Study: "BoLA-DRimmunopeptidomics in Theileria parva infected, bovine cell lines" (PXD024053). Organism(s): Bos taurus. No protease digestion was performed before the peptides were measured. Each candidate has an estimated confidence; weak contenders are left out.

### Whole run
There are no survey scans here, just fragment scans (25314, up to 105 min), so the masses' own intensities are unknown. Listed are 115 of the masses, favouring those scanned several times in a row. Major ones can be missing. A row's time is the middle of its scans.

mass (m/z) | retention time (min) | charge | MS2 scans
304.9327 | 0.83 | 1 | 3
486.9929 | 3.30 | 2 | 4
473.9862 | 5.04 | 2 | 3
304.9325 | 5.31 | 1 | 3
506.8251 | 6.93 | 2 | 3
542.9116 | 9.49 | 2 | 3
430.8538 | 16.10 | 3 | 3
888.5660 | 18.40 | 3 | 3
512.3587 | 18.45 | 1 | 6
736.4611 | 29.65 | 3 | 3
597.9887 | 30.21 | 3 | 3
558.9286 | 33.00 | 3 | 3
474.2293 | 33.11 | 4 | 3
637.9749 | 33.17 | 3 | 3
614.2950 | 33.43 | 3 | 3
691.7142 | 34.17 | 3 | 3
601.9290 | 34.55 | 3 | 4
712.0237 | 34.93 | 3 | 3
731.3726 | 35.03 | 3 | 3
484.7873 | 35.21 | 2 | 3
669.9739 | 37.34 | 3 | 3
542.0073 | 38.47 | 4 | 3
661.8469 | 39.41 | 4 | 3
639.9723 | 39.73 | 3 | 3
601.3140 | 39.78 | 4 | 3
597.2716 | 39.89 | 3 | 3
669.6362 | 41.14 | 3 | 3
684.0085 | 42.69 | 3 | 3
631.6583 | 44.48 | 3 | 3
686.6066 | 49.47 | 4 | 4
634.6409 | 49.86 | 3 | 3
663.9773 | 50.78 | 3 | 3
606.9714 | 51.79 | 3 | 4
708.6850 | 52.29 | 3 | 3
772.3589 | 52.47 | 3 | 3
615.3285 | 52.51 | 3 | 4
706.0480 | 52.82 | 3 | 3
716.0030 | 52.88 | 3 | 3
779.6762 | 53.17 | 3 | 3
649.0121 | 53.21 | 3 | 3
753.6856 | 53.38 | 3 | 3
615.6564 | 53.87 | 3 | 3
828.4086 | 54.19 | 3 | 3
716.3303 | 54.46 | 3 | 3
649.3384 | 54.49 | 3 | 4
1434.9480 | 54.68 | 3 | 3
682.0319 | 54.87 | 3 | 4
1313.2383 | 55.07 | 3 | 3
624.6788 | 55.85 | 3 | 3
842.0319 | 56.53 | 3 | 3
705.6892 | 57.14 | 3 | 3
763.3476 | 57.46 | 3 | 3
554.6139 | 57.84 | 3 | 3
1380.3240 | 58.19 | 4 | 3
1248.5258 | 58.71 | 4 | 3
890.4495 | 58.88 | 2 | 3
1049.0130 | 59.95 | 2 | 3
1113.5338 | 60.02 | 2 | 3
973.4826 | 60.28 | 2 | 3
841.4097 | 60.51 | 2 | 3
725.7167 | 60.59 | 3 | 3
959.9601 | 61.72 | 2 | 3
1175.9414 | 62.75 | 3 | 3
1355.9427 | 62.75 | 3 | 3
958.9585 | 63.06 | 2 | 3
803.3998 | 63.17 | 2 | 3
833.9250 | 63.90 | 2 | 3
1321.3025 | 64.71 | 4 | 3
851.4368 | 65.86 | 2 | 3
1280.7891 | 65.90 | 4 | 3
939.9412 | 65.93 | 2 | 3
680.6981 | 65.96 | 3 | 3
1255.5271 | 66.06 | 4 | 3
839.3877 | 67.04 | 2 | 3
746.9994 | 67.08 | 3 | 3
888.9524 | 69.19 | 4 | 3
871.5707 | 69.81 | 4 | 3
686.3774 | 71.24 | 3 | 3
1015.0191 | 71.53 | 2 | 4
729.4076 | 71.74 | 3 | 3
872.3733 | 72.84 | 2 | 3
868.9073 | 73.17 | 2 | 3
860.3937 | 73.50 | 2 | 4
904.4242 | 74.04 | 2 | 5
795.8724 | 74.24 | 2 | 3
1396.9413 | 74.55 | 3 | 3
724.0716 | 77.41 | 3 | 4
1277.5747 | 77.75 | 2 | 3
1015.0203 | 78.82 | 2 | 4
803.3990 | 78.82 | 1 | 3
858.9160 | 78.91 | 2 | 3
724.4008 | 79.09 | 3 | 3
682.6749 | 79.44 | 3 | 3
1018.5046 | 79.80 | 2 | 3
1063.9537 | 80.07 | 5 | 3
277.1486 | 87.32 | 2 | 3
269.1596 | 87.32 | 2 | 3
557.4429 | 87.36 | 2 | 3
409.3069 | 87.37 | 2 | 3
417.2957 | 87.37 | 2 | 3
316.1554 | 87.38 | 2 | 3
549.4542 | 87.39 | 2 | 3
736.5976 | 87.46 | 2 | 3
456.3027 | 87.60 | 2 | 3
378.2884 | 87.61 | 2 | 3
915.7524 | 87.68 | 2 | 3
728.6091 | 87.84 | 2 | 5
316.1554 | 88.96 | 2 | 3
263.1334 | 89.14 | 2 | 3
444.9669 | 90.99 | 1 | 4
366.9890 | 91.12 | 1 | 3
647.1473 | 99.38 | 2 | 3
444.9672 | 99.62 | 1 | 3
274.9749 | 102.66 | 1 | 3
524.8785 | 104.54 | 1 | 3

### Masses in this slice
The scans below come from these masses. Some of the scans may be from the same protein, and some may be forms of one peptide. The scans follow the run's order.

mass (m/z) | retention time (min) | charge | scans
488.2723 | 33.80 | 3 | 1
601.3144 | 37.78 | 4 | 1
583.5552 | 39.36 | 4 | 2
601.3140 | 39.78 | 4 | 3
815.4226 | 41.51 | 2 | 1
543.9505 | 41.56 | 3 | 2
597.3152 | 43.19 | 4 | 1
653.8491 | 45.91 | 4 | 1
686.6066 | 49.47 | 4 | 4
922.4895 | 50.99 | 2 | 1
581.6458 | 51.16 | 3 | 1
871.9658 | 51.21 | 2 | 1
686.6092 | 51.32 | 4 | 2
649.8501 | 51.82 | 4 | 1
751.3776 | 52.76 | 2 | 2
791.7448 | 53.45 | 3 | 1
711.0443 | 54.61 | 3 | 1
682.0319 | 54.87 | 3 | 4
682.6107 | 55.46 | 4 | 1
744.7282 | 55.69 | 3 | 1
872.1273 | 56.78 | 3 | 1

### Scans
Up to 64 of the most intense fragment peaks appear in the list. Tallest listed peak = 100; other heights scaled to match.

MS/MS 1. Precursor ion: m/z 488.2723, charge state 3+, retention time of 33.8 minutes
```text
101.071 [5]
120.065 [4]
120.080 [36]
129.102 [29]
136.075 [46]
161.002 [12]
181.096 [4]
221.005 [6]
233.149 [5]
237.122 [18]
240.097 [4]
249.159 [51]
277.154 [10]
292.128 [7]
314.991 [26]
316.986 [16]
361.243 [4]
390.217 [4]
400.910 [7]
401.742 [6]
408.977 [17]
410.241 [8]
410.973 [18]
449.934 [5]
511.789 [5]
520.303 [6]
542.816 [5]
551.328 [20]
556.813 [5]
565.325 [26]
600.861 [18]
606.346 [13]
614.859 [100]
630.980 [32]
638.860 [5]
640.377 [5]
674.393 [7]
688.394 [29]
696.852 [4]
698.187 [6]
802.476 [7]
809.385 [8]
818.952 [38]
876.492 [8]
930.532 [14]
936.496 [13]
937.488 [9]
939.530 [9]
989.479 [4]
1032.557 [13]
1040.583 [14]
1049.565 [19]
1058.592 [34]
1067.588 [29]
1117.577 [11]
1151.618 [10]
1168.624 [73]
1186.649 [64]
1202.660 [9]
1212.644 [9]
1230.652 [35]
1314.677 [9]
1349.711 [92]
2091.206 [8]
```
Assignment: LYQQQGRLDKLT, firm, 99%
Fragment ions: 120.065 (y1); 233.149 (y2); 361.243 (y3); 802.476 (y7); 401.742 (y7(2+)); 930.532 (y8); 1058.592 (y9); 1186.649 (y10); 1349.711 (y11); 277.154 (b2); 1230.652 (b10); 1040.583 (y9-H2O); 1212.644 (b10-H2O); 249.159 (a2); 1202.660 (a10); 101.071 (immonium Q); 136.075 (immonium Y)

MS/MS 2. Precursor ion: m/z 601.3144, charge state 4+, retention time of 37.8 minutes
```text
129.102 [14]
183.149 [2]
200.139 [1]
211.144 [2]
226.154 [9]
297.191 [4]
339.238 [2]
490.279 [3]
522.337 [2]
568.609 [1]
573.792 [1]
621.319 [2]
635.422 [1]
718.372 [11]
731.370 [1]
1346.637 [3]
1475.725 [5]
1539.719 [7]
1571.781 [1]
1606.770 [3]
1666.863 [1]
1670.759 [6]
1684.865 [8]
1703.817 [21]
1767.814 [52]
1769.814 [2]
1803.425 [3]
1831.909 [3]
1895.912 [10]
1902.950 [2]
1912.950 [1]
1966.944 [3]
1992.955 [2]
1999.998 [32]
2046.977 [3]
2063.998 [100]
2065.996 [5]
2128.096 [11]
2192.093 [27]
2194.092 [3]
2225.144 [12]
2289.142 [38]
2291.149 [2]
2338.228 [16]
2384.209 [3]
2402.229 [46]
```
Assignment: LPKPAKPMSQMRM[+15.9949]ATPMLMRA, tentative, 55% / LPKPAKPMSQM[+15.9949]RMATPMLMRA, tentative, 40% / LPKPAKPM[+15.9949]SQMRMATPMLMRA, speculative, 5%
Fragment ions (top candidate): 490.279 (y4); 621.319 (y5); 718.372 (y6); 1539.719 (y13); 1670.759 (y14); 1767.814 (y15); 1895.912 (y16); 1966.944 (y17); 2063.998 (y18); 2192.093 (y19); 731.370 (y19(3+)); 2289.142 (y20); 211.144 (b2); 339.238 (b3); 635.422 (b6); 1684.865 (b15); 1912.950 (b17); 1475.725 (y13-CH4SO); 1606.770 (y14-CH4SO); 1703.817 (y15-CH4SO); 1831.909 (y16-CH4SO); 1902.950 (y17-CH4SO); 1999.998 (y18-CH4SO); 2046.977 (y18-NH3); 2128.096 (y19-CH4SO); 2225.144 (y20-CH4SO); 1666.863 (b15-H2O); 183.149 (a2); 2402.229 (parent); 200.139 (internal AK); 226.154 (internal PK); 297.191 (internal KPA); 522.337 (internal PKPAK)

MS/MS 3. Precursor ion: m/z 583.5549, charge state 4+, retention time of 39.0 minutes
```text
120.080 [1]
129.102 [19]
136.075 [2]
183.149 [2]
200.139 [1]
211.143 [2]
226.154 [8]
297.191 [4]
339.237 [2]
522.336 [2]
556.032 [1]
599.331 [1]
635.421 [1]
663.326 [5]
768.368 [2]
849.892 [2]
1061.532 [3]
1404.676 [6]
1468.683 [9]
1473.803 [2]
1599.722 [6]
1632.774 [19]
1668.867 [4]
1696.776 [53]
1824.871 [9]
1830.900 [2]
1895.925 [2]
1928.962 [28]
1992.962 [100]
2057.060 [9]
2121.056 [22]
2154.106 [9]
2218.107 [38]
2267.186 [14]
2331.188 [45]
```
Assignment: LPKPAKPMSQMRMATPM[+15.9949]LMR, tentative, 50% / LPKPAKPMSQMRMATPMLM[+15.9949]R, speculative, 35%
Fragment ions (top candidate): 663.326 (y5); 1468.683 (y12); 1599.722 (y13); 1696.776 (y14); 1824.871 (y15); 1992.962 (y17); 2121.056 (y18); 2218.107 (y19); 211.143 (b2); 339.237 (b3); 635.421 (b6); 1668.867 (b15); 599.331 (y5-CH4SO); 1404.676 (y12-CH4SO); 1632.774 (y14-CH4SO); 1928.962 (y17-CH4SO); 2057.060 (y18-CH4SO); 2154.106 (y19-CH4SO); 183.149 (a2); 2331.188 (parent); 200.139 (internal AK); 226.154 (internal PK); 297.191 (internal KPA); 522.336 (internal PKPAK)

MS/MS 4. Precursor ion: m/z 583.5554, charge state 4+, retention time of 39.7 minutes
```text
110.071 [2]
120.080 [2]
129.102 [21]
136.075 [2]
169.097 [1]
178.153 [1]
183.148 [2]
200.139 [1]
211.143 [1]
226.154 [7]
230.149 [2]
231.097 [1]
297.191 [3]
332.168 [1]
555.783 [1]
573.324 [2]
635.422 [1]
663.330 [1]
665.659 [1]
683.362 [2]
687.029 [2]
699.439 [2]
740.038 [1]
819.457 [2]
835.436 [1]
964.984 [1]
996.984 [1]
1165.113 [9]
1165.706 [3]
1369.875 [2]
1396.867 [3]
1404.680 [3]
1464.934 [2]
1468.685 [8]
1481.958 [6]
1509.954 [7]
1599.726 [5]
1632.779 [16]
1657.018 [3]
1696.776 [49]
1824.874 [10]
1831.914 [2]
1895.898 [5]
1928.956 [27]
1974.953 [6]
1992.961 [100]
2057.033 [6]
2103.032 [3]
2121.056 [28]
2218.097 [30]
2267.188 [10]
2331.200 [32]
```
Assignment: LPKPAKPMSQMRMATPM[+15.9949]LMR, tentative, 55% / LPKPAKPMSQMRMATPMLM[+15.9949]R, speculative, 35%
Fragment ions (top candidate): 663.330 (y5); 332.168 (y5(2+)); 1468.685 (y12); 1599.726 (y13); 1696.776 (y14); 1824.874 (y15); 1895.898 (y16); 1992.961 (y17); 996.984 (y17(2+)); 2121.056 (y18); 2218.097 (y19); 740.038 (y19(3+)); 211.143 (b2); 635.422 (b6); 1404.680 (y12-CH4SO); 1632.779 (y14-CH4SO); 1831.914 (y16-CH4SO); 1928.956 (y17-CH4SO); 1974.953 (y17-H2O); 964.984 (y17-CH4SO(2+)); 2103.032 (y18-H2O); 183.148 (a2); 2331.200 (parent); 169.097 (internal PA); 200.139 (internal AK); 226.154 (internal PK); 297.191 (internal KPA)

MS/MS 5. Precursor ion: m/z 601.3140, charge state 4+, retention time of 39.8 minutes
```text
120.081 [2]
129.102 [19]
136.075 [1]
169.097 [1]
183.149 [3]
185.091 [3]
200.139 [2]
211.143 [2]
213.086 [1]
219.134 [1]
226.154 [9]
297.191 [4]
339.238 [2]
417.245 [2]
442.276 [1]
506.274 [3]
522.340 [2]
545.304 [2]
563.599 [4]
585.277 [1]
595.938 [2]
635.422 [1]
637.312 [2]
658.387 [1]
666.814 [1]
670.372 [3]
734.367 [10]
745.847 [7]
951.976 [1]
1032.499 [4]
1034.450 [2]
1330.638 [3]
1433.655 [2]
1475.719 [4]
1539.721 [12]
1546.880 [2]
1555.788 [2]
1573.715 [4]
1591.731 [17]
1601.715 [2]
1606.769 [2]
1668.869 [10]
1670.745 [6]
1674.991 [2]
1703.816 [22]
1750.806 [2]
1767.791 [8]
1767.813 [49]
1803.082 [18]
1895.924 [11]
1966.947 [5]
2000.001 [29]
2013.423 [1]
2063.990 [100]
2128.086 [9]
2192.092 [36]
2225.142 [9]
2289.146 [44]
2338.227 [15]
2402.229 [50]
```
Assignment: LPKPAKPMSQMRMATPMLM[+15.9949]RA, good, 90% / LPKPAKPMSQMRMATPM[+15.9949]LMRA, speculative, 5%
Fragment ions (top candidate): 506.274 (y4); 637.312 (y5); 734.367 (y6); 1539.721 (y13); 1767.813 (y15); 1895.924 (y16); 1966.947 (y17); 2063.990 (y18); 1032.499 (y18(2+)); 2192.092 (y19); 2289.146 (y20); 211.143 (b2); 339.238 (b3); 635.422 (b6); 1668.869 (b15); 442.276 (y4-CH4SO); 670.372 (y6-CH4SO); 1475.719 (y13-CH4SO); 1606.769 (y14-CH4SO); 1703.816 (y15-CH4SO); 2000.001 (y18-CH4SO); 2128.086 (y19-CH4SO); 2225.142 (y20-CH4SO); 183.149 (a2); 2402.229 (parent); 169.097 (internal PA); 200.139 (internal AK); 226.154 (internal PK); 297.191 (internal KPA); 522.340 (internal PKPAK)

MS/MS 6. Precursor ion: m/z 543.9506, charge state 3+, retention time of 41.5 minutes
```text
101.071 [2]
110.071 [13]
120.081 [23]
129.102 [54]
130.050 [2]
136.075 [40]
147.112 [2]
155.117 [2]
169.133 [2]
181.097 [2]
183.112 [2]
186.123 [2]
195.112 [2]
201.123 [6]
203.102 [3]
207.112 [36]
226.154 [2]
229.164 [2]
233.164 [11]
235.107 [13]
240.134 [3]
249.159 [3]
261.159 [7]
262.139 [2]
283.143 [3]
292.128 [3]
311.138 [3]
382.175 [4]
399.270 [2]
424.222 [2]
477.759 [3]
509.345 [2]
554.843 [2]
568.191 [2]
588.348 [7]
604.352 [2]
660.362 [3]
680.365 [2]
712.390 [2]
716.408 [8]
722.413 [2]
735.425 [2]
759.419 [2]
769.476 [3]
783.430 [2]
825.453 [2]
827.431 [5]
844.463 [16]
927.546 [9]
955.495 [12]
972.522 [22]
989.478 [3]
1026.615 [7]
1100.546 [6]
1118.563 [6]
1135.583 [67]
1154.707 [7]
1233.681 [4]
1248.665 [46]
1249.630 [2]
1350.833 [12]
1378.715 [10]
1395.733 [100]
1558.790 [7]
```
Assignment: AYFLYQQQGRLDK, firm, 99%
Fragment ions: 147.112 (y1); 262.139 (y2); 588.348 (y5); 716.408 (y6); 844.463 (y7); 972.522 (y8); 1135.583 (y9); 1248.665 (y10); 1395.733 (y11); 1558.790 (y12); 235.107 (b2); 382.175 (b3); 129.102 (y1-H2O); 827.431 (y7-NH3); 955.495 (y8-NH3); 477.759 (y8-H2O(2+)); 1118.563 (y9-NH3); 1378.715 (y11-NH3); 207.112 (a2); 233.164 (internal FL-CO); 261.159 (internal FL); 283.143 (internal YF-CO); 292.128 (internal YQ); 311.138 (internal YF); 424.222 (internal YFL); 101.071 (immonium Q); 120.081 (immonium F); 136.075 (immonium Y)

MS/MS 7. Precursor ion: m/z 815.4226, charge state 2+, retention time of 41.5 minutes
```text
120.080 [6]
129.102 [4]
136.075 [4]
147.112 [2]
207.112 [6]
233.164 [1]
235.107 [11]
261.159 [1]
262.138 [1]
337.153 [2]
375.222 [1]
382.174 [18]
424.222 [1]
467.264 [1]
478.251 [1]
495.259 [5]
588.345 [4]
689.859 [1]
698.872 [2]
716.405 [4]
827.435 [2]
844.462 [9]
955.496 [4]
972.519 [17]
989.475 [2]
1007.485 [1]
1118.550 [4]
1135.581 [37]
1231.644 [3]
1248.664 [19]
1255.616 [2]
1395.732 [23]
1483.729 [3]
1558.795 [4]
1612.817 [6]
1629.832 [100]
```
Same neutral mass as scan 6, in a different charge state and at about the same time. Shared peaks include scan 6's y5, y6, y7, y8, y9, y10, y11 and y12.
Assignment: AYFLYQQQGRLDK, firm, 99%
Fragment ions: 147.112 (y1); 262.138 (y2); 375.222 (y3); 588.345 (y5); 716.405 (y6); 844.462 (y7); 972.519 (y8); 1135.581 (y9); 1248.664 (y10); 1395.732 (y11); 1558.795 (y12); 235.107 (b2); 382.174 (b3); 495.259 (b4); 1255.616 (b10); 1483.729 (b12); 129.102 (y1-H2O); 827.435 (y7-NH3); 955.496 (y8-NH3); 478.251 (y8-NH3(2+)); 1118.550 (y9-NH3); 1231.644 (y10-NH3); 689.859 (y11-NH3(2+)); 207.112 (a2); 467.264 (a4); 1629.832 (parent); 233.164 (internal FL-CO); 261.159 (internal FL); 424.222 (internal YFL); 120.080 (immonium F); 136.075 (immonium Y)

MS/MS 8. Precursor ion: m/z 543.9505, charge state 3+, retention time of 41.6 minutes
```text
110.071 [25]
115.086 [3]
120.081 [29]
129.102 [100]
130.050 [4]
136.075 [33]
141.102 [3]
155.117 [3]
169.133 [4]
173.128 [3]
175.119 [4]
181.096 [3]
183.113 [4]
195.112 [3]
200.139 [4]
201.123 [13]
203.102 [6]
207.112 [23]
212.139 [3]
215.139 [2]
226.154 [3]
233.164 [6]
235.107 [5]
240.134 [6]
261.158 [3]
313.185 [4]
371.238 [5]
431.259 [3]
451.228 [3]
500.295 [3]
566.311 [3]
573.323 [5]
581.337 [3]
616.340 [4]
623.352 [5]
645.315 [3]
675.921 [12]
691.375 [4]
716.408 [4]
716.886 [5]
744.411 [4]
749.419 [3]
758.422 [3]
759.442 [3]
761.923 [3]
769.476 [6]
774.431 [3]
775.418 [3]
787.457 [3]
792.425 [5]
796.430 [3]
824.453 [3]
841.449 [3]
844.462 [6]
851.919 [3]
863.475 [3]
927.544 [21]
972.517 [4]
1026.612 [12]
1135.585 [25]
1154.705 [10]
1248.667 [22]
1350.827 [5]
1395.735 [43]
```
Same precursor as scan 6 and at about the same time. Recurring here: scan 6's b2, y6, y7, y8, y9, y10 and y11.
Assignment: AYFLYQQQGRLDK, firm, 99%
Fragment ions: 716.408 (y6); 844.462 (y7); 972.517 (y8); 1135.585 (y9); 1248.667 (y10); 1395.735 (y11); 235.107 (b2); 129.102 (y1-H2O); 207.112 (a2); 120.081 (immonium F); 136.075 (immonium Y)

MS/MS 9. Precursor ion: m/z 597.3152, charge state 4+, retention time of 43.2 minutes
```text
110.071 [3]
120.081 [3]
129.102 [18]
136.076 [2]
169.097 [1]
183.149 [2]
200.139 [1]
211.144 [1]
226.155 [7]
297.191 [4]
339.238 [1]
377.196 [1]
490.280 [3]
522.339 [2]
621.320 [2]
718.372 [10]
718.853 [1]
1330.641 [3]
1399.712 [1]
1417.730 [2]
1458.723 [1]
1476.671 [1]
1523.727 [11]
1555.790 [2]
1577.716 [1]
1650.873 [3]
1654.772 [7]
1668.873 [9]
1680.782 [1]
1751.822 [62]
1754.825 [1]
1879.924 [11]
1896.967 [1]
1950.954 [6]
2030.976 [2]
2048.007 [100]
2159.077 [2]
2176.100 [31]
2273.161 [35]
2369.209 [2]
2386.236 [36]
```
Compared with scan 5, the neutral mass is about 16.00 Da lighter. The peaks in common include that scan's b2, b3 and b15. Moved by the same mass: that scan's y4 to 490.280, y5 to 621.320, y6 to 718.372, y13 to 1523.727, y15 to 1751.822.
Assignment: LPKPAKPMSQMRMATPMLMRA, firm, 99%
Fragment ions: 377.196 (y3); 490.280 (y4); 621.320 (y5); 718.372 (y6); 718.853 (y12(2+)); 1523.727 (y13); 1654.772 (y14); 1751.822 (y15); 1879.924 (y16); 1950.954 (y17); 2048.007 (y18); 2176.100 (y19); 2273.161 (y20); 211.144 (b2); 339.238 (b3); 1668.873 (b15); 1896.967 (b17); 2030.976 (y18-NH3); 2159.077 (y19-NH3); 1650.873 (b15-H2O); 183.149 (a2); 2386.236 (parent); 169.097 (internal PA); 200.139 (internal AK); 226.155 (internal PK); 297.191 (internal KPA); 522.339 (internal PKPAK)

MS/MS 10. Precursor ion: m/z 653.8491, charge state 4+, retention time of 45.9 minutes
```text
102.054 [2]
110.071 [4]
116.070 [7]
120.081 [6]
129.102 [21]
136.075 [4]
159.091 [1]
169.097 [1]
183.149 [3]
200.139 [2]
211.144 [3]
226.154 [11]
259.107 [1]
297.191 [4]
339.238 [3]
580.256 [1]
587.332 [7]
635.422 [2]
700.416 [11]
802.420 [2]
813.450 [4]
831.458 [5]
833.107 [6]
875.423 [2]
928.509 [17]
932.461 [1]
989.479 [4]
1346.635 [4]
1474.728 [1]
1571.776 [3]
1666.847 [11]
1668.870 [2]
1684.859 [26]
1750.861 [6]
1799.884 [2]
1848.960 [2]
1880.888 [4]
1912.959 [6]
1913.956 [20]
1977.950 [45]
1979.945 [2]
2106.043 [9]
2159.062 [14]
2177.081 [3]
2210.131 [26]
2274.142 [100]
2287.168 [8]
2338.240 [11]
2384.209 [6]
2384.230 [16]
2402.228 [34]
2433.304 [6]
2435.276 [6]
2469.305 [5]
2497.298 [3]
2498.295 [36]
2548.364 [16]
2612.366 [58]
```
Against scan 5, this peptide measures about 210.14 Da heavier. Recurring here: that scan's b2, b3 and b6. Shifted by that mass: that scan's y15 to 1977.950 (y17 here), y16 to 2106.043 (y18 here), y17 to 2177.081 (y19 here), y18 to 2274.142 (y20 here), y19 to 2402.228 (y21 here).
Assignment: LPKPAKPMSQMRM[+15.9949]ATPMLMRALP, tentative, 50% / LPKPAKPMSQM[+15.9949]RMATPMLMRALP, tentative, 40% / LPKPAKPM[+15.9949]SQMRMATPMLMRALP, speculative, 5%
Fragment ions (top candidate): 116.070 (y1); 587.332 (y5); 700.416 (y6); 831.458 (y7); 928.509 (y8); 1880.888 (y16); 1977.950 (y17); 989.479 (y17(2+)); 2106.043 (y18); 2177.081 (y19); 2274.142 (y20); 2402.228 (y21); 211.144 (b2); 339.238 (b3); 635.422 (b6); 1684.859 (b15); 1912.959 (b17); 2384.230 (b21); 2497.298 (b22); 833.107 (b22(3+)); 1913.956 (y17-CH4SO); 2159.062 (y19-H2O); 2210.131 (y20-CH4SO); 2338.240 (y21-CH4SO); 2435.276 (y22-CH4SO); 1666.847 (b15-H2O); 1848.960 (b17-CH4SO); 2433.304 (b22-CH4SO); 183.149 (a2); 2469.305 (a22); 2612.366 (parent); 169.097 (internal PA); 200.139 (internal AK); 226.154 (internal PK); 297.191 (internal KPA)

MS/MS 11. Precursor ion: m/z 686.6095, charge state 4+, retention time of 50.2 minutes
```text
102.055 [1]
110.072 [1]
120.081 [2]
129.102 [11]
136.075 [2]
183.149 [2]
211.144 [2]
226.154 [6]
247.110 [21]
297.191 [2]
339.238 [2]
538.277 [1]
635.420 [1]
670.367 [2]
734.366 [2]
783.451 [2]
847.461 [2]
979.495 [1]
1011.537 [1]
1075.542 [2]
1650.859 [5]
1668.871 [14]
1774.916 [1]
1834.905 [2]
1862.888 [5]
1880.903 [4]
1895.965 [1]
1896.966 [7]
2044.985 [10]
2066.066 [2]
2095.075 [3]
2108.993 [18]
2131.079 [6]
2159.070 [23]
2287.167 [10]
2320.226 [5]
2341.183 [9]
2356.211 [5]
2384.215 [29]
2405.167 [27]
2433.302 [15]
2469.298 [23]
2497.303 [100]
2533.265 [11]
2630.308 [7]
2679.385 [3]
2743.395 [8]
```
Relative to scan 5, this peptide measures about 341.18 Da heavier. The peaks in common include that scan's b2, b3, b6 and b15. Moved by the same mass: that scan's y6 to 1075.542 (y9 here), y13 to 1880.903 (y16 here), y15 to 2108.993 (y18 here), y18 to 2405.167 (y21 here), y19 to 2533.265 (y22 here).
Assignment: LPKPAKPMSQMRMATPMLM[+15.9949]RALPM, good, 90%
Fragment ions: 247.110 (y2); 734.366 (y6); 1075.542 (y9); 538.277 (y9(2+)); 1880.903 (y16); 2108.993 (y18); 2405.167 (y21); 2533.265 (y22); 2630.308 (y23); 211.144 (b2); 339.238 (b3); 635.420 (b6); 1668.871 (b15); 1896.966 (b17); 2384.215 (b21); 2497.303 (b22); 670.367 (y6-CH4SO); 783.451 (y7-CH4SO); 1862.888 (y16-H2O); 2044.985 (y18-CH4SO); 2341.183 (y21-CH4SO); 1650.859 (b15-H2O); 2320.226 (b21-CH4SO); 2433.302 (b22-CH4SO); 183.149 (a2); 2356.211 (a21); 2469.298 (a22); 2743.395 (parent); 226.154 (internal PK); 297.191 (internal KPA)

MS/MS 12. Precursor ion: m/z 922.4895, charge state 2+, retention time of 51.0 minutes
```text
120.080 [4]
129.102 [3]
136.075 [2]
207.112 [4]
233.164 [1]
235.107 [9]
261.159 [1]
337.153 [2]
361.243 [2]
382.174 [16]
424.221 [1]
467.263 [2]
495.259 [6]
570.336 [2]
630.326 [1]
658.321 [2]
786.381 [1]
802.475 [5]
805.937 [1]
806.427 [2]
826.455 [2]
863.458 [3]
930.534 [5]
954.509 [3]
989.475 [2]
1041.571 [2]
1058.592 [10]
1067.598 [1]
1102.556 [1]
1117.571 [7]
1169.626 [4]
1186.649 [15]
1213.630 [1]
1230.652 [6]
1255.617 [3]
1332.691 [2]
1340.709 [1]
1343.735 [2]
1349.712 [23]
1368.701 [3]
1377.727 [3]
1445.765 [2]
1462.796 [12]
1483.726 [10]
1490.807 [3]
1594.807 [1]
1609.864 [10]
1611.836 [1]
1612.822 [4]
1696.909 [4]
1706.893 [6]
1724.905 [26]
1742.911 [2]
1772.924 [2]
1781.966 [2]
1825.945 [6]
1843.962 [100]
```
Against scan 7, this peptide measures about 214.13 Da heavier. The peaks in common include scan 7's b2, b3, b4, b10 and b12. Shifted by that mass: scan 7's y1 to 361.243 (y3 here), y5 to 802.475 (y7 here), y6 to 930.534 (y8 here), y7 to 1058.592 (y9 here), y8 to 1186.649 (y10 here).
Assignment: AYFLYQQQGRLDKLT, firm, 99%
Fragment ions: 361.243 (y3); 802.475 (y7); 930.534 (y8); 1058.592 (y9); 1186.649 (y10); 1349.712 (y11); 1462.796 (y12); 1609.864 (y13); 1772.924 (y14); 235.107 (b2); 382.174 (b3); 495.259 (b4); 658.321 (b5); 786.381 (b6); 1255.617 (b10); 1368.701 (b11); 1483.726 (b12); 1611.836 (b13); 1724.905 (b14); 1041.571 (y9-NH3); 1169.626 (y10-NH3); 1332.691 (y11-NH3); 1445.765 (y12-NH3); 1594.807 (b13-NH3); 1706.893 (b14-H2O); 207.112 (a2); 467.263 (a4); 630.326 (a5); 1340.709 (a11); 1696.909 (a14); 1843.962 (parent); 233.164 (internal FL-CO); 261.159 (internal FL); 424.221 (internal YFL); 120.080 (immonium F); 136.075 (immonium Y)

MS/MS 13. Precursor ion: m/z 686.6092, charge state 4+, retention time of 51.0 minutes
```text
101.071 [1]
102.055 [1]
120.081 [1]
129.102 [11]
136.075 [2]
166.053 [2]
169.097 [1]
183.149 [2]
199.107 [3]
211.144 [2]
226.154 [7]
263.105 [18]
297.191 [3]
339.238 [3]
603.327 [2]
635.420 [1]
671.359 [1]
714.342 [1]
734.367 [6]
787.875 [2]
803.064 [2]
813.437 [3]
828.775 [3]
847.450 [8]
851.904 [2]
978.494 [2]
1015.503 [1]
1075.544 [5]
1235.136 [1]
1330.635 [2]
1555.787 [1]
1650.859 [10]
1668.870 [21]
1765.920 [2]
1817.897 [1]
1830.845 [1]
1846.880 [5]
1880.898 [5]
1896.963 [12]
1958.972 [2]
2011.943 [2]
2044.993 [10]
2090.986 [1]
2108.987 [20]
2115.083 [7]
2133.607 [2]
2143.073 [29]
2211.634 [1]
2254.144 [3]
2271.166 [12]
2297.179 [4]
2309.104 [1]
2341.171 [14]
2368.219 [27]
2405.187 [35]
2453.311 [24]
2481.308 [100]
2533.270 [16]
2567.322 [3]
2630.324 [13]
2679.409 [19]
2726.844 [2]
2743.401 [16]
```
The same precursor as scan 11. A modification may sit on another residue here, which would move the fragments between the two sites. Recurring here: that scan's b17, y6, y9, y16, y18, y21, y22 and y23.
Assignment: LPKPAKPMSQMRMATPMLMRALPM[+15.9949], firm, 99%
Fragment ions: 166.053 (y1); 263.105 (y2); 603.327 (y5); 734.367 (y6); 847.450 (y7); 978.494 (y8); 1075.544 (y9); 1880.898 (y16); 2011.943 (y17); 2108.987 (y18); 2405.187 (y21); 2533.270 (y22); 2630.324 (y23); 211.144 (b2); 339.238 (b3); 635.420 (b6); 1668.870 (b15); 1765.920 (b16); 1896.963 (b17); 2297.179 (b20); 2368.219 (b21); 2481.308 (b22); 102.055 (y1-CH4SO); 199.107 (y2-CH4SO); 2044.993 (y18-CH4SO); 2090.986 (y18-H2O); 2341.171 (y21-CH4SO); 1650.859 (b15-H2O); 183.149 (a2); 2453.311 (a22); 2743.401 (parent); 169.097 (internal PA); 226.154 (internal PK); 297.191 (internal KPA); 101.071 (immonium Q)

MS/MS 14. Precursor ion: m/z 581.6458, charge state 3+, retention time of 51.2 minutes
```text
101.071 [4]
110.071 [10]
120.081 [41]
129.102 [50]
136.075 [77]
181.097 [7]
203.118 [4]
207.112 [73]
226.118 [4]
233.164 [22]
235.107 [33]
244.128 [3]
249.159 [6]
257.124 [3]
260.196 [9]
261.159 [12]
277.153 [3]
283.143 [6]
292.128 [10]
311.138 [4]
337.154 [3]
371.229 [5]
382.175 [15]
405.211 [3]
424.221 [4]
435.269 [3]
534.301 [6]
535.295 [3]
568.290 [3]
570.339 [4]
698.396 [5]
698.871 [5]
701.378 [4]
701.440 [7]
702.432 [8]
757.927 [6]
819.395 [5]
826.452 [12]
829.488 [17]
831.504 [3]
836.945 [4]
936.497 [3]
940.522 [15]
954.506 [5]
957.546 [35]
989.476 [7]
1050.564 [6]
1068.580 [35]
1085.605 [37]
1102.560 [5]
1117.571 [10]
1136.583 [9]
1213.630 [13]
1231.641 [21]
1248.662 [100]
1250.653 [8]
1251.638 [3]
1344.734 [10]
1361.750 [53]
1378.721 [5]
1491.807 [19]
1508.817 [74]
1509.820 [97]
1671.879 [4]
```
Relative to scan 12, the neutral mass is about 101.05 Da lighter. Shared peaks include that scan's b2 and b3. Moved by the same mass: that scan's y3 to 260.196 (y2 here), y8 to 829.488 (y7 here), y9 to 957.546 (y8 here), y10 to 1085.605 (y9 here), y11 to 1248.662 (y10 here).
Assignment: AYFLYQQQGRLDKL, firm, 99%
Fragment ions: 260.196 (y2); 829.488 (y7); 957.546 (y8); 1085.605 (y9); 1248.662 (y10); 1361.750 (y11); 1508.817 (y12); 1671.879 (y13); 235.107 (b2); 382.175 (b3); 940.522 (y8-NH3); 1068.580 (y9-NH3); 534.301 (y9-H2O(2+)); 1231.641 (y10-NH3); 1344.734 (y11-NH3); 207.112 (a2); 233.164 (internal FL-CO); 244.128 (internal DK); 249.159 (internal LY-CO); 257.124 (internal QQ); 261.159 (internal FL); 277.153 (internal LY); 283.143 (internal YF-CO); 292.128 (internal YQ); 311.138 (internal YF); 405.211 (internal LYQ); 424.221 (internal YFL); 101.071 (immonium Q); 120.081 (immonium F); 136.075 (immonium Y); 1509.820 (y12 M+1)

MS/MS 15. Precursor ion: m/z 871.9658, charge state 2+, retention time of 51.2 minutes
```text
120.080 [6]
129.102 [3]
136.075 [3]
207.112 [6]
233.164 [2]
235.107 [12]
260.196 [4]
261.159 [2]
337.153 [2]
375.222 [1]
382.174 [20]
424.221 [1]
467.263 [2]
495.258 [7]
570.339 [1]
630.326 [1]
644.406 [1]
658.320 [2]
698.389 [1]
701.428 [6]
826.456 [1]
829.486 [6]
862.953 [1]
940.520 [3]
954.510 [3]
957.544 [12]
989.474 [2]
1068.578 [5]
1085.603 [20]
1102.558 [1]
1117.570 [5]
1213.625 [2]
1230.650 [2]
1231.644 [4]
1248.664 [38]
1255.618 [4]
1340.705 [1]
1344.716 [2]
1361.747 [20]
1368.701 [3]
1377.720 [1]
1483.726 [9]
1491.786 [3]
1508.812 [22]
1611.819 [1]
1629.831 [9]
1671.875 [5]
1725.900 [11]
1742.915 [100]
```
The same neutral mass as scan 14, at another charge and at about the same time. Shared peaks include that scan's y2, y7, y8, y9, y10, y11, y12 and y13.
Assignment: AYFLYQQQGRLDKL, firm, 99%
Fragment ions: 260.196 (y2); 375.222 (y3); 644.406 (y5); 701.428 (y6); 829.486 (y7); 957.544 (y8); 1085.603 (y9); 1248.664 (y10); 1361.747 (y11); 1508.812 (y12); 1671.875 (y13); 235.107 (b2); 382.174 (b3); 495.258 (b4); 658.320 (b5); 1255.618 (b10); 1368.701 (b11); 1483.726 (b12); 1611.819 (b13); 940.520 (y8-NH3); 1068.578 (y9-NH3); 1230.650 (y10-H2O); 1231.644 (y10-NH3); 1344.716 (y11-NH3); 1491.786 (y12-NH3); 207.112 (a2); 467.263 (a4); 630.326 (a5); 1340.705 (a11); 862.953 (parent-H2O(2+)); 1742.915 (parent); 233.164 (internal FL-CO); 261.159 (internal FL); 424.221 (internal YFL); 120.080 (immonium F); 136.075 (immonium Y)

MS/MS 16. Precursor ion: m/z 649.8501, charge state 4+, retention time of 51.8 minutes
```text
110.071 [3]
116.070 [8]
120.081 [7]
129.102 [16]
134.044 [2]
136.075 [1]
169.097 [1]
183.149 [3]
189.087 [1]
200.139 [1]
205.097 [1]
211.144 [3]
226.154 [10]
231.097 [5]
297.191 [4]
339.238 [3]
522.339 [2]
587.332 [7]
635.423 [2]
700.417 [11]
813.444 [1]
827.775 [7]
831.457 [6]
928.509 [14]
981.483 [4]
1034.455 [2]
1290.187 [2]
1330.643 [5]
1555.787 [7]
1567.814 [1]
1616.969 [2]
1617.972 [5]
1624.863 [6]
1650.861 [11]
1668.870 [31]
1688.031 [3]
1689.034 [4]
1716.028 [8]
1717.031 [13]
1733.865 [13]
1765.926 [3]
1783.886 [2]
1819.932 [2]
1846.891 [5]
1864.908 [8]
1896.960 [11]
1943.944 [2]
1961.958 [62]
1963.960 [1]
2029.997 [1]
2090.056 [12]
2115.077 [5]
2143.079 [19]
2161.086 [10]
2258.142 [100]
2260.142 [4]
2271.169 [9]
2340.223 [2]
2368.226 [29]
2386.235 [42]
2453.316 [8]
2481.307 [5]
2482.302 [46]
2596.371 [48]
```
Compared with scan 9, the neutral mass is about 210.14 Da heavier. Recurring here: that scan's b2, b3, b15 and b17. Moved by the same mass: scan 9's y3 to 587.332 (y5 here), y4 to 700.417 (y6 here), y5 to 831.457 (y7 here), y6 to 928.509 (y8 here), y13 to 1733.865 (y15 here).
Assignment: LPKPAKPMSQMRMATPMLMRALP, firm, 99%
Fragment ions: 116.070 (y1); 587.332 (y5); 700.417 (y6); 831.457 (y7); 928.509 (y8); 1733.865 (y15); 1864.908 (y16); 1961.958 (y17); 981.483 (y17(2+)); 2090.056 (y18); 2161.086 (y19); 2258.142 (y20); 2386.235 (y21); 211.144 (b2); 339.238 (b3); 635.423 (b6); 1567.814 (b14); 1668.870 (b15); 1765.926 (b16); 1896.960 (b17); 2368.226 (b21); 2481.307 (b22); 827.775 (b22(3+)); 1846.891 (y16-H2O); 1943.944 (y17-H2O); 2143.079 (y19-H2O); 1650.861 (b15-H2O); 183.149 (a2); 2340.223 (a21); 2453.316 (a22); 2596.371 (parent); 169.097 (internal PA); 200.139 (internal AK); 226.154 (internal PK); 297.191 (internal KPA); 522.339 (internal PKPAK)

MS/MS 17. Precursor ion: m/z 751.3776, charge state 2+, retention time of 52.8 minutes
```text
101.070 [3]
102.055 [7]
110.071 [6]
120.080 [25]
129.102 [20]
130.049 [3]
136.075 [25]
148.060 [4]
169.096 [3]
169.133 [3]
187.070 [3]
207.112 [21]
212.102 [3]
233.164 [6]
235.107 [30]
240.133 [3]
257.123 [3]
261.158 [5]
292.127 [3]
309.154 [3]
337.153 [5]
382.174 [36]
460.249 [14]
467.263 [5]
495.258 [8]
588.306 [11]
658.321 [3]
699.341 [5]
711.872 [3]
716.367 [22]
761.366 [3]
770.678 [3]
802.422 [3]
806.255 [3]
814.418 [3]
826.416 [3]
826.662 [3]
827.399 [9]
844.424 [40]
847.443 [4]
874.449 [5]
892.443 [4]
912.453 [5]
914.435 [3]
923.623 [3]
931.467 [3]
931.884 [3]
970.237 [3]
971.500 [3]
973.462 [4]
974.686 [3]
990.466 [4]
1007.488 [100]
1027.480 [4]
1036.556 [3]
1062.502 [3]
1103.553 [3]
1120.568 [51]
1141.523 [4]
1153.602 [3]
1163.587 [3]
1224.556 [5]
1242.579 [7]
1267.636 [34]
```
Against scan 8, the neutral mass is about 128.09 Da lighter. Shared peaks include scan 8's b2. Moved by the same mass: that scan's y6 to 588.306 (y5 here), y7 to 716.367 (y6 here), y8 to 844.424 (y7 here), y9 to 1007.488 (y8 here), y10 to 1120.568 (y9 here).
Assignment: AYFLYQQQGRLD, firm, 99%
Fragment ions: 460.249 (y4); 588.306 (y5); 716.367 (y6); 844.424 (y7); 1007.488 (y8); 1120.568 (y9); 1267.636 (y10); 235.107 (b2); 382.174 (b3); 495.258 (b4); 658.321 (b5); 914.435 (b7); 699.341 (y6-NH3); 826.416 (y7-H2O); 827.399 (y7-NH3); 990.466 (y8-NH3); 1103.553 (y9-NH3); 207.112 (a2); 467.263 (a4); 233.164 (internal FL-CO); 257.123 (internal QQ); 261.158 (internal FL); 292.127 (internal YQ); 101.070 (immonium Q); 120.080 (immonium F); 136.075 (immonium Y)

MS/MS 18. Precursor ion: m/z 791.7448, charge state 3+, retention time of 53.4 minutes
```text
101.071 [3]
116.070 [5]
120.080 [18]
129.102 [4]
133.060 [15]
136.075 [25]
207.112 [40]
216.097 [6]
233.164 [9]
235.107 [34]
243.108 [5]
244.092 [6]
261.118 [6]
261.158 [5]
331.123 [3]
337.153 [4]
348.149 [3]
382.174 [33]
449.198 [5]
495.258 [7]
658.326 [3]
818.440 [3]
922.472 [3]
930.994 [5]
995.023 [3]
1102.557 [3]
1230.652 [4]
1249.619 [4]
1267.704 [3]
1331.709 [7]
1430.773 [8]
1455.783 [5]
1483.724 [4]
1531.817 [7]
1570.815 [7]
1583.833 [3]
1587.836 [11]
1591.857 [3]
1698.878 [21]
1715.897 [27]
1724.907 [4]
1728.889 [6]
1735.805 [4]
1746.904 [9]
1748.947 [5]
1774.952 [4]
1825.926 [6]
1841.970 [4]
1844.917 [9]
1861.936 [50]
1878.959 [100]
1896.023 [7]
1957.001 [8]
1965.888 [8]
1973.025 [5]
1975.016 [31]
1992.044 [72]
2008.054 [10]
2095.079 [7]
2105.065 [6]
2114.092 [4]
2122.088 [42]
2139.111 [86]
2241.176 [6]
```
Compared with scan 12, this peptide measures about 529.25 Da heavier. The peaks in common include that scan's b2, b3, b4, b5, b12 and b14. Shifted by that mass: scan 12's y9 to 1587.836 (y14 here), y10 to 1715.897 (y15 here), y11 to 1878.959 (y16 here), y12 to 1992.044 (y17 here), y13 to 2139.111 (y18 here).
Assignment: AYFLYQQQGRLDKLTVTSQN, firm, 99%
Fragment ions: 133.060 (y1); 261.118 (y2); 348.149 (y3); 449.198 (y4); 1587.836 (y14); 1715.897 (y15); 1878.959 (y16); 1992.044 (y17); 2139.111 (y18); 235.107 (b2); 382.174 (b3); 495.258 (b4); 658.326 (b5); 1483.724 (b12); 1724.907 (b14); 2241.176 (b19); 243.108 (y2-H2O); 244.092 (y2-NH3); 331.123 (y3-NH3); 1570.815 (y14-NH3); 1698.878 (y15-NH3); 1861.936 (y16-NH3); 1975.016 (y17-NH3); 2122.088 (y18-NH3); 2008.054 (b17-H2O); 2095.079 (b18-H2O); 207.112 (a2); 216.097 (internal SQ); 233.164 (internal FL-CO); 261.158 (internal FL); 101.071 (immonium Q); 120.080 (immonium F); 136.075 (immonium Y)

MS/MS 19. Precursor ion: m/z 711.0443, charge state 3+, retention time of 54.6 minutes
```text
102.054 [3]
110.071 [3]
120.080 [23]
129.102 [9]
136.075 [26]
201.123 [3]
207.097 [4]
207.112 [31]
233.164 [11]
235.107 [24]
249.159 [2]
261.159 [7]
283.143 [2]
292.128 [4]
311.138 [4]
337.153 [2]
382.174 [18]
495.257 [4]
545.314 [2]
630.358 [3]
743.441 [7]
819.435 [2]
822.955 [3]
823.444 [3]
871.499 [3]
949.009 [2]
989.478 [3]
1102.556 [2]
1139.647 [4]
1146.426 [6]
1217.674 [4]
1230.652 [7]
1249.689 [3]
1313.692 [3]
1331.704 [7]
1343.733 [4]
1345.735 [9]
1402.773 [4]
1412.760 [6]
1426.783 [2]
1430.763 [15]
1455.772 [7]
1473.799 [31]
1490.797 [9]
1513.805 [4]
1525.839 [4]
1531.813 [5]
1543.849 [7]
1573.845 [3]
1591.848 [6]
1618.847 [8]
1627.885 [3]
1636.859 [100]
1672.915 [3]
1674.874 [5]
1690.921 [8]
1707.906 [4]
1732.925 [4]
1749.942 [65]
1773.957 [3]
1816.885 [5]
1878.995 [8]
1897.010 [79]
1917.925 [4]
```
Compared with scan 18, this peptide measures about 242.10 Da lighter. The peaks in common include scan 18's b2, b3 and b4. Moved by the same mass: that scan's y4 to 207.097 (y2 here), y14 to 1345.735 (y12 here), y15 to 1473.799 (y13 here), y16 to 1636.859 (y14 here), y17 to 1749.942 (y15 here).
Assignment: AYFLYQQQGRLDKLTVTS, good, 90%
Fragment ions: 207.097 (y2); 545.314 (y10(2+)); 1217.674 (y11); 1345.735 (y12); 1473.799 (y13); 1636.859 (y14); 1749.942 (y15); 1897.010 (y16); 949.009 (y16(2+)); 235.107 (b2); 382.174 (b3); 495.257 (b4); 1618.847 (y14-H2O); 1732.925 (y15-NH3); 1878.995 (y16-H2O); 207.112 (a2); 201.123 (internal TV); 233.164 (internal FL-CO); 261.159 (internal FL); 283.143 (internal YF-CO); 292.128 (internal YQ); 311.138 (internal YF); 120.080 (immonium F); 136.075 (immonium Y)

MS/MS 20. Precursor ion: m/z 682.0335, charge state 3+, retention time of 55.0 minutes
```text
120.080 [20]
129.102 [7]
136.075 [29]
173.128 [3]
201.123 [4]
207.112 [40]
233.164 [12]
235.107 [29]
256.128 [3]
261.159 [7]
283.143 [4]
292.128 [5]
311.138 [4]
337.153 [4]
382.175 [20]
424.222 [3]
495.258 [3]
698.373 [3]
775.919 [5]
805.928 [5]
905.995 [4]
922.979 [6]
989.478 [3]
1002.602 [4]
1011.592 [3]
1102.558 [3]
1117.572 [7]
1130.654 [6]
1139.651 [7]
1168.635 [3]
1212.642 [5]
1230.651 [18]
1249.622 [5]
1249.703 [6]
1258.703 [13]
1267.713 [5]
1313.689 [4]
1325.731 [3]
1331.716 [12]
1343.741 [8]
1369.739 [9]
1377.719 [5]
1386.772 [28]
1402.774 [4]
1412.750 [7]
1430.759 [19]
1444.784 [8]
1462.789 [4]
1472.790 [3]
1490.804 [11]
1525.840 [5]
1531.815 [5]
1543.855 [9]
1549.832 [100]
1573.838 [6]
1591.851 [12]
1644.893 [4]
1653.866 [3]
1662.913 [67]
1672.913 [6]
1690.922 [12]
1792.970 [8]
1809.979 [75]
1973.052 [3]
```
Compared with scan 19, this peptide measures about 87.03 Da lighter. Recurring here: that scan's b2, b3 and b4. Moved by the same mass: that scan's y11 to 1130.654 (y10 here), y12 to 1258.703 (y11 here), y13 to 1386.772 (y12 here), y14 to 1549.832 (y13 here), y15 to 1662.913 (y14 here).
Assignment: AYFLYQQQGRLDKLTVT, firm, 99%
Fragment ions: 1002.602 (y9); 1130.654 (y10); 1258.703 (y11); 1386.772 (y12); 1549.832 (y13); 1662.913 (y14); 1809.979 (y15); 1973.052 (y16); 235.107 (b2); 382.175 (b3); 495.258 (b4); 201.123 (y2-H2O); 1369.739 (y12-NH3); 1531.815 (y13-H2O); 1644.893 (y14-H2O); 1792.970 (y15-NH3); 207.112 (a2); 233.164 (internal FL-CO); 261.159 (internal FL); 283.143 (internal YF-CO); 292.128 (internal YQ); 311.138 (internal YF); 424.222 (internal YFL); 120.080 (immonium F); 136.075 (immonium Y)

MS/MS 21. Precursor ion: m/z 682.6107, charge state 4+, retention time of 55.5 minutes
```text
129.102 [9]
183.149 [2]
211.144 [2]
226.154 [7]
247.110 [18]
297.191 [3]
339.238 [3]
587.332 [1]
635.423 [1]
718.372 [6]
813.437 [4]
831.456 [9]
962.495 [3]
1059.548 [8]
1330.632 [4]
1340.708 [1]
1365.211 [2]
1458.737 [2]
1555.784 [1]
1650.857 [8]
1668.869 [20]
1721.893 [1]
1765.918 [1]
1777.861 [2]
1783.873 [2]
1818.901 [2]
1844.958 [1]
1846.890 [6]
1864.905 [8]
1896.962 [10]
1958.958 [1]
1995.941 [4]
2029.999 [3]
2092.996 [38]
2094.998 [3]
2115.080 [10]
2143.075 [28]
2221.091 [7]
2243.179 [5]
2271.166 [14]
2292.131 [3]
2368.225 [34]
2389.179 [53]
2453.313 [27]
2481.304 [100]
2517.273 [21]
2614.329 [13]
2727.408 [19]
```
Relative to scan 13, the neutral mass is about 15.99 Da lighter. The peaks in common include scan 13's b2, b3, b6, b15, b16, b17, b21 and b22. Shifted by that mass: scan 13's y2 to 247.110, y5 to 587.332, y6 to 718.372, y7 to 831.456, y8 to 962.495.
Assignment: LPKPAKPMSQMRMATPMLMRALPM, firm, 99%
Fragment ions: 247.110 (y2); 587.332 (y5); 718.372 (y6); 831.456 (y7); 962.495 (y8); 1059.548 (y9); 1777.861 (y15); 1864.905 (y16); 1995.941 (y17); 2092.996 (y18); 2221.091 (y19); 2292.131 (y20); 2389.179 (y21); 2517.273 (y22); 2614.329 (y23); 211.144 (b2); 339.238 (b3); 635.423 (b6); 1668.869 (b15); 1765.918 (b16); 1896.962 (b17); 2368.225 (b21); 2481.304 (b22); 1846.890 (y16-H2O); 1650.857 (b15-H2O); 183.149 (a2); 2453.313 (a22); 2727.408 (parent); 226.154 (internal PK); 297.191 (internal KPA)

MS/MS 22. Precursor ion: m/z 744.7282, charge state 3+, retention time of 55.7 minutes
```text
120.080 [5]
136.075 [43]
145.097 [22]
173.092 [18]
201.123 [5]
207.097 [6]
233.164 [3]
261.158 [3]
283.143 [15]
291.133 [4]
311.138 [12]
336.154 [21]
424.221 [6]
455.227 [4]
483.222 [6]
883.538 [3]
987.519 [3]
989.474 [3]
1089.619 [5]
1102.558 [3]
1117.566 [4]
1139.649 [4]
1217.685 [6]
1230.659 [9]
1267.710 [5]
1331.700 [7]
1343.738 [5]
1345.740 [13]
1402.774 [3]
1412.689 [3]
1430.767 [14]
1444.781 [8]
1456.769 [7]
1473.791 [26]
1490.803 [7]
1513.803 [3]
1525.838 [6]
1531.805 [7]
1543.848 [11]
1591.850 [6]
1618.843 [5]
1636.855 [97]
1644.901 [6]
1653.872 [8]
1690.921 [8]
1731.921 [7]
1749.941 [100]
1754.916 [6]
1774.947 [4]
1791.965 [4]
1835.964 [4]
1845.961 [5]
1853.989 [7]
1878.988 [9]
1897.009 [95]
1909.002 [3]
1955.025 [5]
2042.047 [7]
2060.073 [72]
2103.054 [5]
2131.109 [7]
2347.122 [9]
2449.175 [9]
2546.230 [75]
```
Against scan 19, the neutral mass is about 101.05 Da heavier. Shared peaks include scan 19's y2, y11, y12, y13, y14, y15 and y16. Moved by the same mass: that scan's b2 to 336.154 (b3 here), b3 to 483.222 (b4 here).
Assignment: TAYFLYQQQGRLDKLTVTS, firm, 99%
Fragment ions: 207.097 (y2); 1089.619 (y10); 1217.685 (y11); 1345.740 (y12); 1473.791 (y13); 1636.855 (y14); 1749.941 (y15); 1897.009 (y16); 2060.073 (y17); 2131.109 (y18); 173.092 (b2); 336.154 (b3); 483.222 (b4); 1456.769 (y13-NH3); 1618.843 (y14-H2O); 1731.921 (y15-H2O); 1878.988 (y16-H2O); 2042.047 (y17-H2O); 1909.002 (b16-H2O); 145.097 (a2); 455.227 (a4); 201.123 (internal TV); 233.164 (internal FL-CO); 261.158 (internal FL); 283.143 (internal YF-CO); 311.138 (internal YF); 424.221 (internal YFL); 120.080 (immonium F); 136.075 (immonium Y)

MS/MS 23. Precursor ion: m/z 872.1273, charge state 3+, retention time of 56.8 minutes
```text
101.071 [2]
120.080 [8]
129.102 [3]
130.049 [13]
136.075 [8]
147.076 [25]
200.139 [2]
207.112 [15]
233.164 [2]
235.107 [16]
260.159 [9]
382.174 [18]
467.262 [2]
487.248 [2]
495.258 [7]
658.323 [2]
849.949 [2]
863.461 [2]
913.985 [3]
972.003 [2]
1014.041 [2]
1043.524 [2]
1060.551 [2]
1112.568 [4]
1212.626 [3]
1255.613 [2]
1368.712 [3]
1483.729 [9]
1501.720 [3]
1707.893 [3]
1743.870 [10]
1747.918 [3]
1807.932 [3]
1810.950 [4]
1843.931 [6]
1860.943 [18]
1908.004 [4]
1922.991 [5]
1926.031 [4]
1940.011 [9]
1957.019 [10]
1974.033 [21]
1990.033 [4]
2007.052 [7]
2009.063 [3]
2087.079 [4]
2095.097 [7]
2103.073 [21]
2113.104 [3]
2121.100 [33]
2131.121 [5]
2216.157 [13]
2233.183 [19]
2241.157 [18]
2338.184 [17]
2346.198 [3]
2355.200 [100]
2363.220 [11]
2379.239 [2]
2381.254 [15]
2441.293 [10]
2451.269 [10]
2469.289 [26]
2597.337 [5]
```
Relative to scan 18, the neutral mass is about 241.15 Da heavier. Recurring here: scan 18's b2, b3, b4, b5, b12 and b19. Shifted by that mass: scan 18's y17 to 2233.183 (y19 here).
Assignment: AYFLYQQQGRLDKLTVTSQNLQ, firm, 99%
Fragment ions: 147.076 (y1); 260.159 (y2); 1060.551 (y18(2+)); 2233.183 (y19); 235.107 (b2); 382.174 (b3); 495.258 (b4); 658.323 (b5); 1255.613 (b10); 1368.712 (b11); 1483.729 (b12); 2113.104 (b18); 2241.157 (b19); 2355.200 (b20); 130.049 (y1-NH3); 1940.011 (y17-NH3); 2103.073 (y18-NH3); 2216.157 (y19-NH3); 2363.220 (y20-NH3); 1707.893 (b14-NH3); 1807.932 (b15-H2O); 1908.004 (b16-NH3); 2095.097 (b18-H2O); 1112.568 (b19-NH3(2+)); 2338.184 (b20-NH3); 2451.269 (b21-NH3); 207.112 (a2); 467.262 (a4); 101.071 (immonium Q); 120.080 (immonium F); 136.075 (immonium Y)

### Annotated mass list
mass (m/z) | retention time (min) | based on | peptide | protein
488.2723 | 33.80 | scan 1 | LYQQQGRLDKLT | CD74
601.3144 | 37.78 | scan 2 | LPKPAKPMSQMRM[+15.9949]ATPMLMRA (site uncertain) | CD74
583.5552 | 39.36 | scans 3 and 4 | LPKPAKPMSQMRMATPM[+15.9949]LMR (site uncertain) | CD74
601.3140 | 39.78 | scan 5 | LPKPAKPMSQMRMATPMLM[+15.9949]RA (site uncertain) | CD74
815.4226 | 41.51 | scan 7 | AYFLYQQQGRLDK | CD74
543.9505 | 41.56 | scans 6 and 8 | AYFLYQQQGRLDK | CD74
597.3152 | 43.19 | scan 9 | LPKPAKPMSQMRMATPMLMRA | CD74
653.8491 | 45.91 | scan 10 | LPKPAKPMSQMRM[+15.9949]ATPMLMRALP (site uncertain) | CD74
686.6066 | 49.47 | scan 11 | LPKPAKPMSQMRMATPMLM[+15.9949]RALPM | CD74
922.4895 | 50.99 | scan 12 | AYFLYQQQGRLDKLT | CD74
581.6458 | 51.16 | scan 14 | AYFLYQQQGRLDKL | CD74
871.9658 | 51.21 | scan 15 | AYFLYQQQGRLDKL | CD74
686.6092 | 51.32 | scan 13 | LPKPAKPMSQMRMATPMLMRALPM[+15.9949] | CD74
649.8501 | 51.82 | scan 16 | LPKPAKPMSQMRMATPMLMRALP | CD74
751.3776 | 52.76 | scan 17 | AYFLYQQQGRLD | CD74
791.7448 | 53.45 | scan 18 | AYFLYQQQGRLDKLTVTSQN | CD74
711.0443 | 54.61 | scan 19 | AYFLYQQQGRLDKLTVTS | CD74
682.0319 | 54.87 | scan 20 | AYFLYQQQGRLDKLTVT | CD74
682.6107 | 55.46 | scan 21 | LPKPAKPMSQMRMATPMLMRALPM | CD74
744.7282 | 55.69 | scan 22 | TAYFLYQQQGRLDKLTVTS | CD74
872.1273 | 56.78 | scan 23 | AYFLYQQQGRLDKLTVTSQNLQ | CD74

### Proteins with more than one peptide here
- Scans 1, 2, 3, 4, 5, 6, 7, 8, 9, 10, 11, 12, 13, 14, 15, 16, 17, 18, 19, 20, 21, 22 and 23: 14 peptides of Ia antigen-associated invariant chain (CD74, A0A3Q1MEG8). These scans cover residues 51-73 and 81-104 of its 268 residues.